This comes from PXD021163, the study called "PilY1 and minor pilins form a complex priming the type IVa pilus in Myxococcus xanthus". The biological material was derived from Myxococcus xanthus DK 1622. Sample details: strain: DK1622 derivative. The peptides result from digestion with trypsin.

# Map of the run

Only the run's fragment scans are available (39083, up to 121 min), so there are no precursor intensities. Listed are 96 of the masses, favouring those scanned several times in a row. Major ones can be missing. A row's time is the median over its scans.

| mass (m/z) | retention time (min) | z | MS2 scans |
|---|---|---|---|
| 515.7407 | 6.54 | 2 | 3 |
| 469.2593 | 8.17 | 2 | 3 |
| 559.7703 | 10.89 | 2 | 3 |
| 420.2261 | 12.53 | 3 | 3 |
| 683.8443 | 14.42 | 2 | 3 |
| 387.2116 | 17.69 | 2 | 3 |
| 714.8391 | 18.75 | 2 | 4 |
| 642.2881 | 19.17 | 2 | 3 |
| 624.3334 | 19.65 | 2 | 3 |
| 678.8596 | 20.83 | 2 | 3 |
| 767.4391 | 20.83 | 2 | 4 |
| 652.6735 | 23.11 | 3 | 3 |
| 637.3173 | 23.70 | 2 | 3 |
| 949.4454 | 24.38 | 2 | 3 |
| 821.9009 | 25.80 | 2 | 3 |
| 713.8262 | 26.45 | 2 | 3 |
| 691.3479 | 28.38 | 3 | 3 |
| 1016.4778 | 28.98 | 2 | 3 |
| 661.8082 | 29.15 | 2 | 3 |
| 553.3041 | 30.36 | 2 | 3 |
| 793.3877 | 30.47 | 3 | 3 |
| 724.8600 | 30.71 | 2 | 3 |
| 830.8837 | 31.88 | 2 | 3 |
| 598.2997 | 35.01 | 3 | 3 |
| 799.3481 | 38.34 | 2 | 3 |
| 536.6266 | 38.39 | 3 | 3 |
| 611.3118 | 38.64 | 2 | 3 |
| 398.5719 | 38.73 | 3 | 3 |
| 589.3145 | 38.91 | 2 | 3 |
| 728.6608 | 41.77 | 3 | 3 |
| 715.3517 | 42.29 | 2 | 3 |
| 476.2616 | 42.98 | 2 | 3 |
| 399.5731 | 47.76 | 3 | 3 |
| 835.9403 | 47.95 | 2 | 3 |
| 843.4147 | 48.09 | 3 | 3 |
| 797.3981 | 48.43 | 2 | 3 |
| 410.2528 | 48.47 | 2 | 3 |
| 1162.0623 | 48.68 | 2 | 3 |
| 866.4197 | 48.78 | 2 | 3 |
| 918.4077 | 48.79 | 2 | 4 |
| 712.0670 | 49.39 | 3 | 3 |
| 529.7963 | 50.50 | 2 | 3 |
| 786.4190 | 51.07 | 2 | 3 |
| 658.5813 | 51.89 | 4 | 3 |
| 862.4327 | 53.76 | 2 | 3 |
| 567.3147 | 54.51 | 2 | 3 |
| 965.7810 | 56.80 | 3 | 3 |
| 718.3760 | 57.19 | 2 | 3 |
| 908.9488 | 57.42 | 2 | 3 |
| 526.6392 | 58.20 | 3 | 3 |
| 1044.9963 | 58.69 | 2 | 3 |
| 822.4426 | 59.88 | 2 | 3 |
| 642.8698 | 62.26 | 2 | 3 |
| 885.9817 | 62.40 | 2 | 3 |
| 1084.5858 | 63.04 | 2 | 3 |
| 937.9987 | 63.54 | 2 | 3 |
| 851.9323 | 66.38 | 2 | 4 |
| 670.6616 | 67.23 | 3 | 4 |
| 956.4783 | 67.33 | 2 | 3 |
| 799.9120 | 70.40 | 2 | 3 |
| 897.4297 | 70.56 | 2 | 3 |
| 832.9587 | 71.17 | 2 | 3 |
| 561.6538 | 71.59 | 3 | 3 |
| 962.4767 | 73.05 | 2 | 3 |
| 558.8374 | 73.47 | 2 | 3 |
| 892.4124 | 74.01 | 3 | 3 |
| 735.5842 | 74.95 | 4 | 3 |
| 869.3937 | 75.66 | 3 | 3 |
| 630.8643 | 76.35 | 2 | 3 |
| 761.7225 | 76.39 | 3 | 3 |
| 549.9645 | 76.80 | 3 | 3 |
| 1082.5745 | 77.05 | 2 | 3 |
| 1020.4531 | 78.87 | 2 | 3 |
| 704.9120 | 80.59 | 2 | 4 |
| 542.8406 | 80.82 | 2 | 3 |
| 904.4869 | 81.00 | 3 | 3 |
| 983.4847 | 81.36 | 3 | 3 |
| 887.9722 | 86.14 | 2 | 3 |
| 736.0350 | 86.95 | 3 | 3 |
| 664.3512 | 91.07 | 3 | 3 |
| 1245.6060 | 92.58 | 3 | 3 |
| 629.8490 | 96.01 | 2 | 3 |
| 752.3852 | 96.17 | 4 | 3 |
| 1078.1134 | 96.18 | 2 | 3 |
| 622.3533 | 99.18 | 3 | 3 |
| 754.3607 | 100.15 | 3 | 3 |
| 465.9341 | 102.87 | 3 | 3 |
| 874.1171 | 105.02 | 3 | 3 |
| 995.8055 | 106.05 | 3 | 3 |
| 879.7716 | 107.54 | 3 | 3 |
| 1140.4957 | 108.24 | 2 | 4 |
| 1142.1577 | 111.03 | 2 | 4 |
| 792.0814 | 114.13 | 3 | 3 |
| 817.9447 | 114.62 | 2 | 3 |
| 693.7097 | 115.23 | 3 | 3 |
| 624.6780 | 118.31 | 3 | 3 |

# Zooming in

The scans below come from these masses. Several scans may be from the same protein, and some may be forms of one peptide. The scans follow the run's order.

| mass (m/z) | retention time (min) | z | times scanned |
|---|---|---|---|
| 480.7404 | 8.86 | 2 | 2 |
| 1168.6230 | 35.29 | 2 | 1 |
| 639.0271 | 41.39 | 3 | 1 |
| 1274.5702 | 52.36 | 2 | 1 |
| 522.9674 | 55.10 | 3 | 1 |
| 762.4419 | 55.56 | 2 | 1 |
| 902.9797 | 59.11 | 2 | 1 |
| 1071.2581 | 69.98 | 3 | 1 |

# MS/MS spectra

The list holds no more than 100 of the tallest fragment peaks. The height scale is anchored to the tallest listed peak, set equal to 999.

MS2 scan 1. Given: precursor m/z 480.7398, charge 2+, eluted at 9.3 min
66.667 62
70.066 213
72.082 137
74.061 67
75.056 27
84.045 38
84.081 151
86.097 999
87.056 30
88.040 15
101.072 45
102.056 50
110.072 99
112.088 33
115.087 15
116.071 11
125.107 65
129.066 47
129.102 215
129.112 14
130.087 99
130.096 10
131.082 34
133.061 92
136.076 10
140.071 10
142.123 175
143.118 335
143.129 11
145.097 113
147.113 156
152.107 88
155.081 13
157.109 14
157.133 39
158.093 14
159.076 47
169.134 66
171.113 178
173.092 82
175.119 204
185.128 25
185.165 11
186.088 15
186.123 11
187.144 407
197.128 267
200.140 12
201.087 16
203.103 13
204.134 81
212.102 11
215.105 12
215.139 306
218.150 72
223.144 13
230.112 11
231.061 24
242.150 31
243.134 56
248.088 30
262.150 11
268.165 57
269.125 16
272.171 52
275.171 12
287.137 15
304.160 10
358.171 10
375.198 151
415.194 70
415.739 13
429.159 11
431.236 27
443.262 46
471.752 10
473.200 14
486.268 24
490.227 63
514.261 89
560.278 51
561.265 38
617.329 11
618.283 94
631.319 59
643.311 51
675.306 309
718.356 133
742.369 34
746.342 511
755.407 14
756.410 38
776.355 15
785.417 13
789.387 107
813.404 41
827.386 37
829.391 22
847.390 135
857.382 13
What each peak is: 175.119 = y1; 304.160 = y2; 375.198 = y3; 490.227 = y4; 561.265 = y5; 618.283 = y6; 675.306 = y7; 746.342 = y8; 847.390 = y9; 215.139 = b2; 157.109 = y1-H2O; 158.093 = y1-NH3; 287.137 = y2-NH3; 358.171 = y3-NH3; 473.200 = y4-NH3; 415.194 = y9-H2O++; 197.128 = b2-H2O; 268.165 = b3-H2O; 187.144 = a2; 101.072 = internal AG-CO; 129.066 = internal AG; 145.097 = internal TA-CO; 155.081 = internal TA-H2O; 173.092 = internal TA; 186.088 = internal AGG; 201.087 = internal AE; 212.102 = internal TAG-H2O; 230.112 = internal TAG; 74.061 = imm T; 84.045 = imm E-H2O; 86.097 = imm L/I; 88.040 = imm D; 102.056 = imm E; 112.088 = imm R-NH3; 129.112 = imm R
Matches: {"LTAGGADAER": "99%"}
Source protein: BatD protein (MXAN_5660, Q1D0M5)

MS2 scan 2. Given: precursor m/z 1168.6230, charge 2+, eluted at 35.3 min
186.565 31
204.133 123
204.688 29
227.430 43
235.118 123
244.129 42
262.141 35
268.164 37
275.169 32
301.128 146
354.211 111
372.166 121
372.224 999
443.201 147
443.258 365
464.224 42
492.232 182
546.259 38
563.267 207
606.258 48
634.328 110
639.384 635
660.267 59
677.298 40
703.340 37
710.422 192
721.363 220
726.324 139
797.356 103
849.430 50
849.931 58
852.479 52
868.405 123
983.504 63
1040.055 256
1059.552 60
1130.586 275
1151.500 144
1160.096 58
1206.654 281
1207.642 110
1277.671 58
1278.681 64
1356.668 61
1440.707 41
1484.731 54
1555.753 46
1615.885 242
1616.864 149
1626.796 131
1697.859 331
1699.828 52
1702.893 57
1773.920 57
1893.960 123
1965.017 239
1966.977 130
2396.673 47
What each peak is: 204.133 = y2; 275.169 = y3; 372.224 = y4; 443.258 = y5; 639.384 = y7; 710.422 = y8; 852.479 = y10; 1206.654 = y14; 1277.671 = y15; 1615.885 = y18; 1702.893 = y19; 1773.920 = y20; 1040.055 = y23++; 634.328 = b6; 721.363 = b7; 1059.552 = b10; 1130.586 = b11; 1356.668 = b13; 1484.731 = b15; 1555.753 = b16; 1626.796 = b17; 1697.859 = b18; 849.430 = b18++; 1893.960 = b20; 1965.017 = b21; 354.211 = y4-H2O; 546.259 = b5-NH3; 703.340 = b7-H2O; 1160.096 = prec-NH3++; 235.118 = internal PH; 268.164 = internal APV; 464.224 = internal PHAAS; 849.931 = b18++ isotope; 1278.681 = y15 isotope
Matches: {"KEPHAASPIQAPEGAAAAPVAPAGK": "99%"}
Source protein: Lipoprotein (MXAN_5315, Q1D1K7)

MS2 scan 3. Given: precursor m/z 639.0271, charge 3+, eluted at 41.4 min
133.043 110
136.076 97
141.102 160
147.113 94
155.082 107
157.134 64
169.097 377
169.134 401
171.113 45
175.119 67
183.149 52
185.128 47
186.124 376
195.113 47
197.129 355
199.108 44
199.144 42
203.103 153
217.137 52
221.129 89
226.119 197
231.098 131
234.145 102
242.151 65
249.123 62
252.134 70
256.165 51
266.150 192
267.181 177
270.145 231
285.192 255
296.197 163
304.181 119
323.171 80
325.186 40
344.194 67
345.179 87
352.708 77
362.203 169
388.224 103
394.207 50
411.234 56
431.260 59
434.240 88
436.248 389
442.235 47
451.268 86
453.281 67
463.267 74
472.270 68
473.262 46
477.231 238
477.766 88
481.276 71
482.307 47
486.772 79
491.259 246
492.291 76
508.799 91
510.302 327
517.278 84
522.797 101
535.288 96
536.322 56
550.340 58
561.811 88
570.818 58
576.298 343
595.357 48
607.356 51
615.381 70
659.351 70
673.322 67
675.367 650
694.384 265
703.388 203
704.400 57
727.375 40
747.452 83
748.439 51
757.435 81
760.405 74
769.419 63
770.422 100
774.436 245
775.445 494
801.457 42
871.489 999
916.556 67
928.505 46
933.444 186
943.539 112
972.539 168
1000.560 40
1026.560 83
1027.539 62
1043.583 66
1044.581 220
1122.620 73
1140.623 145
What each peak is: 147.113 = y1; 234.145 = y2; 362.203 = y3; 477.231 = y4; 576.298 = y5; 675.367 = y6; 774.436 = y7; 871.489 = y8; 436.248 = y8++; 972.539 = y9; 486.772 = y9++; 1043.583 = y10; 1140.623 = y11; 570.818 = y11++; 703.388 = y14++; 186.124 = b2; 285.192 = b3; 510.302 = b6; 607.356 = b7; 304.181 = b7++; 352.708 = b8++; 775.445 = b9; 388.224 = b9++; 943.539 = b11; 472.270 = b11++; 1044.581 = b12; 522.797 = b12++; 344.194 = y3-H2O; 345.179 = y3-NH3; 477.766 = y9-H2O++; 1122.620 = y11-H2O; 561.811 = y11-H2O++; 694.384 = y14-H2O++; 169.097 = b2-NH3; 267.181 = b3-H2O; 492.291 = b6-H2O; 757.435 = b9-H2O; 463.267 = b11-H2O++; 482.307 = a6; 747.452 = a9; 155.082 = internal PG; 169.134 = internal VP-CO; 171.113 = internal TP-CO; 195.113 = internal PP; 197.129 = internal VP; 199.108 = internal TP; 199.144 = internal VV; 226.119 = internal PGA; 252.134 = internal PAT-H2O; 266.150 = internal APP; 270.145 = internal PAT; 296.197 = internal PVV; 323.171 = internal PGAP; 325.186 = internal VPGA; 434.240 = internal PPAPA; 491.259 = internal PGAPPA; 535.288 = internal PPAPAT
Matches: {"GKVPGAPPAPATPVVVDQSK": "99%"}
Source protein: Lipoprotein (MXAN_5315, Q1D1K7)

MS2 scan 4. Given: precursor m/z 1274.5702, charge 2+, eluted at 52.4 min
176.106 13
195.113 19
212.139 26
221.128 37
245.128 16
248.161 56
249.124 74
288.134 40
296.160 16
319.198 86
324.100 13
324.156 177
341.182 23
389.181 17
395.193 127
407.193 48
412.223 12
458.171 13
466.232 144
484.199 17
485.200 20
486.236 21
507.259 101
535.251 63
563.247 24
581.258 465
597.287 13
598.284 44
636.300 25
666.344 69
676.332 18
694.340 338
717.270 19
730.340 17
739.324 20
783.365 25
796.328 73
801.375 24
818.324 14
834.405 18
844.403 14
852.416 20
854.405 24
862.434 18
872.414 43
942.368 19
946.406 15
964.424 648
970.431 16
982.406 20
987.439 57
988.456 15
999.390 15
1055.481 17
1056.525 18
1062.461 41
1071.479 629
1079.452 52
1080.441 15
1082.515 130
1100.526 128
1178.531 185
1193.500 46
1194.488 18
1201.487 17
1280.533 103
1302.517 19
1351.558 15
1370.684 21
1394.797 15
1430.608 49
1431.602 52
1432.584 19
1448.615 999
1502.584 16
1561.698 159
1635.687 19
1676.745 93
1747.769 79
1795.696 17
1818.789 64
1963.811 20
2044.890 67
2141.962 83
What each peak is: 248.161 = y2; 319.198 = y3; 507.259 = y5; 636.300 = y6; 796.328 = y7; 964.424 = y9; 1079.452 = y10; 1193.500 = y11; 1280.533 = y12; 1351.558 = y13; 1448.615 = y14; 1561.698 = y15; 1676.745 = y16; 1747.769 = y17; 1818.789 = y18; 2044.890 = y20; 2141.962 = y21; 1071.479 = y21++; 249.124 = b2; 407.193 = b4; 730.340 = b7; 801.375 = b8; 872.414 = b9; 987.439 = b10; 1100.526 = b11; 946.406 = y9-H2O; 1430.608 = y14-H2O; 1431.602 = y14-NH3; 1062.461 = y21-H2O++; 288.134 = b3-H2O; 389.181 = b4-H2O; 486.236 = b5-H2O; 783.365 = b8-H2O; 854.405 = b9-H2O; 1082.515 = b11-H2O; 221.128 = a2; 195.113 = internal PP; 296.160 = internal TPP; 324.156 = internal PPE; 395.193 = internal PPEA; 458.171 = internal PAC[Carbamidomethyl]E; 466.232 = internal PPEAA; 485.200 = internal PASND; 581.258 = internal PPEAAD; 597.287 = internal PEAADI
Matches: {"FTGTPPEAADIPASNDPAC[Carbamidomethyl]EGMATK": "99%"}
Source protein: Lipoprotein (MXAN_5315, Q1D1K7)

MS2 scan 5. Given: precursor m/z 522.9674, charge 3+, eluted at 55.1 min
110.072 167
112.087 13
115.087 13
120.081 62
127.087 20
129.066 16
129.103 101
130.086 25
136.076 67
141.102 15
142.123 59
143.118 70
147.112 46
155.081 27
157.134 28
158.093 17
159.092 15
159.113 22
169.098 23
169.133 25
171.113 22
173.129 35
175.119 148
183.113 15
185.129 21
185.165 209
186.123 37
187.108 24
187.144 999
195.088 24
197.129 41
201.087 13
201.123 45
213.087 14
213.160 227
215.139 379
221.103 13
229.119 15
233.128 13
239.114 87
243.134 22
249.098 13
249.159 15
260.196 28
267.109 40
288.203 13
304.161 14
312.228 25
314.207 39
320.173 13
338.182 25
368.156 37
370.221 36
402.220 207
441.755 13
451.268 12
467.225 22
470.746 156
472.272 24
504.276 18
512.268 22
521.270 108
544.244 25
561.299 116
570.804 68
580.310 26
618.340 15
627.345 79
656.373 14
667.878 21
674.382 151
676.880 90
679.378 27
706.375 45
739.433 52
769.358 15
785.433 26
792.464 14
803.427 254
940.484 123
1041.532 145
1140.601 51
What each peak is: 175.119 = y1; 304.161 = y2; 504.276 = y4; 561.299 = y5; 674.382 = y6; 803.427 = y7; 402.220 = y7++; 940.484 = y8; 470.746 = y8++; 1041.532 = y9; 521.270 = y9++; 1140.601 = y10; 570.804 = y10++; 627.345 = y11++; 676.880 = y12++; 215.139 = b2; 314.207 = b3; 158.093 = y1-NH3; 656.373 = y6-H2O; 512.268 = y9-H2O++; 618.340 = y11-H2O++; 667.878 = y12-H2O++; 197.129 = b2-H2O; 187.144 = a2; 143.118 = internal LG-CO; 171.113 = internal LG; 173.129 = internal VT-CO; 183.113 = internal VT-H2O; 185.165 = internal IV-CO; 201.123 = internal VT; 213.160 = internal IV; 221.103 = internal TH-H2O; 229.119 = internal VE; 239.114 = internal TH; 243.134 = internal EL; 249.098 = internal HE-H2O; 267.109 = internal HE; 312.228 = internal VLV; 320.173 = internal VTH-H2O; 338.182 = internal VTH; 368.156 = internal THE; 451.268 = internal LVTH; 467.225 = internal VTHE; 110.072 = imm H; 112.087 = imm R-NH3
Matches: {"TIVLVTHELGTVER": "99%"}
Source protein: O-antigen export system ATP-binding protein RfbB (rfbB, Q50863)

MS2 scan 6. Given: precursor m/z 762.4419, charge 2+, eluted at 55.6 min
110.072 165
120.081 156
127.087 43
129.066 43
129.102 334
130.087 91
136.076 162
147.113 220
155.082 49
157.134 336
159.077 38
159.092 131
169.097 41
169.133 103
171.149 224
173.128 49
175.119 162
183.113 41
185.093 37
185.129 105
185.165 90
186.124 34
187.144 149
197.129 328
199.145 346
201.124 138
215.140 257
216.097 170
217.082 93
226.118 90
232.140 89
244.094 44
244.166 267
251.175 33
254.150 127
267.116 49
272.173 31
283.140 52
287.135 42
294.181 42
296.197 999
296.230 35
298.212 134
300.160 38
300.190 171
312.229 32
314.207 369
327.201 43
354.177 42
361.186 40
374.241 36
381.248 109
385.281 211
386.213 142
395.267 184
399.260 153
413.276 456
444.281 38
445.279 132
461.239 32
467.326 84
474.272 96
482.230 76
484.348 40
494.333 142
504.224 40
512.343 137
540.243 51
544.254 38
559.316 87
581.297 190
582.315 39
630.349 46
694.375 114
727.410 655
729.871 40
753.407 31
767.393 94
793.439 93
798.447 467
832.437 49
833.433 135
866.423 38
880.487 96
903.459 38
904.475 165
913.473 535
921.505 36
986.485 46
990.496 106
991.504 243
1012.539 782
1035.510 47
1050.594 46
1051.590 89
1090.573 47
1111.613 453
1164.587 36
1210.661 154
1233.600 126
What each peak is: 147.113 = y1; 374.241 = y3; 445.279 = y4; 559.316 = y5; 630.349 = y6; 727.410 = y7; 798.447 = y8; 913.473 = y9; 1012.539 = y10; 1111.613 = y11; 215.140 = b2; 314.207 = b3; 413.276 = b4; 512.343 = b5; 129.102 = y1-H2O; 130.087 = y1-NH3; 197.129 = b2-H2O; 296.197 = b3-H2O; 395.267 = b4-H2O; 494.333 = b5-H2O; 187.144 = a2; 385.281 = a4; 484.348 = a5; 169.097 = internal AP; 171.149 = internal VV-CO; 173.128 = internal TV-CO; 183.113 = internal TV-H2O; 199.145 = internal VV; 201.124 = internal TV; 283.140 = internal PAN; 298.212 = internal VVV; 300.190 = internal TVV; 354.177 = internal APAN; 399.260 = internal TVVV
Matches: {"LTVVVVDAPANAQVK": "99%"}
Source protein: BatD protein (MXAN_5660, Q1D0M5)

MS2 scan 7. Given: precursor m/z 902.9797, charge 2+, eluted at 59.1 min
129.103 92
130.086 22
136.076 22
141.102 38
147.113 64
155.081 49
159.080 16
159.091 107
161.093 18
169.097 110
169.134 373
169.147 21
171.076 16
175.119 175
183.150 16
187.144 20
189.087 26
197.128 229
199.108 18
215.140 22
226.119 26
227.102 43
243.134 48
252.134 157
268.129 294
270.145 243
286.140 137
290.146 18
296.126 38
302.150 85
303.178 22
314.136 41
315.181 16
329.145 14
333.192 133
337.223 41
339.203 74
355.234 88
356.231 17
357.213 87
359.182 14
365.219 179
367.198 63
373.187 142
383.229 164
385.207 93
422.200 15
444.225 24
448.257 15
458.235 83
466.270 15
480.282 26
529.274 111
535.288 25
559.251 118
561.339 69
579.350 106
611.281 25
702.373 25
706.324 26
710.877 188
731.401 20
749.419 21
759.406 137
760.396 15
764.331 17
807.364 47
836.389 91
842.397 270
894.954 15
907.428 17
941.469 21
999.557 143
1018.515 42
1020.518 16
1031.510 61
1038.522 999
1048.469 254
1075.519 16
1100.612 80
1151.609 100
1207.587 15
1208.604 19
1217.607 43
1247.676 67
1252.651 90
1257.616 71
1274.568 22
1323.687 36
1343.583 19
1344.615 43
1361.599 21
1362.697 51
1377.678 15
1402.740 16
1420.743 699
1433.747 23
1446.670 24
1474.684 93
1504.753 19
What each peak is: 175.119 = y1; 290.146 = y2; 458.235 = y4; 529.274 = y5; 842.397 = y8; 941.469 = y9; 1038.522 = y10; 1151.609 = y11; 1252.651 = y12; 1323.687 = y13; 1420.743 = y14; 710.877 = y14++; 189.087 = b2; 286.140 = b3; 385.207 = b4; 1020.518 = y10-H2O; 1402.740 = y14-H2O; 171.076 = b2-H2O; 268.129 = b3-H2O; 367.198 = b4-H2O; 535.288 = b6-H2O; 749.419 = b8-H2O; 161.093 = a2; 357.213 = a4; 141.102 = internal PA-CO; 169.097 = internal PA; 169.134 = internal PV-CO; 187.144 = internal TL-CO; 197.128 = internal PV; 199.108 = internal TP; 215.140 = internal TL; 252.134 = internal PAT-H2O; 270.145 = internal PAT; 296.126 = internal PSE-H2O; 314.136 = internal PSE; 365.219 = internal PVPA; 383.229 = internal PATL; 480.282 = internal PATLP; 579.350 = internal PVPATL
Matches: {"STPVPATLPVPSEAPAN[Deamidated]R": "99%"}
Source protein: Glycerol 3-phosphate permease (glp, Q1D8Z1)

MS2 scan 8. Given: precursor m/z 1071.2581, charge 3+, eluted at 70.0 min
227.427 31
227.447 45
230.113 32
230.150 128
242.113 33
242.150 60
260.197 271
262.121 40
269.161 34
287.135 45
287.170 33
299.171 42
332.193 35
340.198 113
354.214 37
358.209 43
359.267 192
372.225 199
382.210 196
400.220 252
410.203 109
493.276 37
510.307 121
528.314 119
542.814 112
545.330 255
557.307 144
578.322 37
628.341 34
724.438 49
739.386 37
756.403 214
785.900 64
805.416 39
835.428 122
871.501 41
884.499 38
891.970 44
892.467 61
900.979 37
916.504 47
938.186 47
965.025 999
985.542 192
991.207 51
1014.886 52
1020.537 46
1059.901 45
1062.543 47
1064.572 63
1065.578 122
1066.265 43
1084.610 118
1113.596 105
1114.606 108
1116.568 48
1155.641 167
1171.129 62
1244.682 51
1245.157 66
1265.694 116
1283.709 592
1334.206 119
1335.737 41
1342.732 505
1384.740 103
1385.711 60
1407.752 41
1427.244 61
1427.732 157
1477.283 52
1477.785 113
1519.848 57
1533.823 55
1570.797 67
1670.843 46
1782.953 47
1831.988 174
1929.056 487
What each peak is: 260.197 = y2; 359.267 = y3; 545.330 = y5; 1519.848 = y14; 1831.988 = y18; 916.504 = y18++; 1929.056 = y19; 965.025 = y19++; 1064.572 = y21++; 1171.129 = y23++; 1244.682 = y24++; 1342.732 = y26++; 242.150 = b3; 299.171 = b4; 400.220 = b5; 528.314 = b6; 724.438 = b8; 871.501 = b9; 985.542 = b10; 493.276 = b10++; 1084.610 = b11; 542.814 = b11++; 1155.641 = b12; 578.322 = b12++; 1283.709 = b13; 1334.206 = b27++; 1427.244 = b29++; 1020.537 = y20-NH3++; 1477.283 = y29-NH3++; 382.210 = b5-H2O; 510.307 = b6-H2O; 354.214 = b8-NH3++; 1265.694 = b13-H2O; 372.225 = a5; 1065.578 = prec-NH3+++; 230.113 = internal AGT; 230.150 = internal TK; 242.113 = internal PSG; 262.121 = internal FN; 269.161 = internal GTK-H2O; 287.170 = internal GTK; 358.209 = internal AGTK; 410.203 = internal QPPS; 557.307 = internal PVFNV; 628.341 = internal PVFNVA; 1477.785 = y29-NH3++ isotope
Matches: {"GIAGTKPVFNVAQPPSGAPVERPLPADADVLK": "90%"}
Source protein: Lipoprotein (MXAN_5315, Q1D1K7)

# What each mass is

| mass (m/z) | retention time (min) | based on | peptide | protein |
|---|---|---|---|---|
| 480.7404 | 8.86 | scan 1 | LTAGGADAER | BatD protein (Q1D0M5) |
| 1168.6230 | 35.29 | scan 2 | KEPHAASPIQAPEGAAAAPVAPAGK | Lipoprotein (Q1D1K7) |
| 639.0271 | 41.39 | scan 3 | GKVPGAPPAPATPVVVDQSK | Lipoprotein (Q1D1K7) |
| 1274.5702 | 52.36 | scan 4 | FTGTPPEAADIPASNDPAC[Carbamidomethyl]EGMATK | Lipoprotein (Q1D1K7) |
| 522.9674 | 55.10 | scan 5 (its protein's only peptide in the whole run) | TIVLVTHELGTVER | rfbB (rests on one peptide) |
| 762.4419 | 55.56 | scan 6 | LTVVVVDAPANAQVK | BatD protein (Q1D0M5) |
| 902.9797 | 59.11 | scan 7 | STPVPATLPVPSEAPAN[Deamidated]R | glp |
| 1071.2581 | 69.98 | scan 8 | GIAGTKPVFNVAQPPSGAPVERPLPADADVLK | Lipoprotein (Q1D1K7) |

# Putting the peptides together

- Scans 1 and 6: 2 peptides of BatD protein (MXAN_5660, Q1D0M5). These scans cover residues 49-63 and 575-584 of its 624 residues.
- Scans 2, 3, 4 and 8: 4 peptides of Lipoprotein (MXAN_5315, Q1D1K7). These scans cover residues 68-92, 101-125, 145-164 and 194-225 of its 304 residues.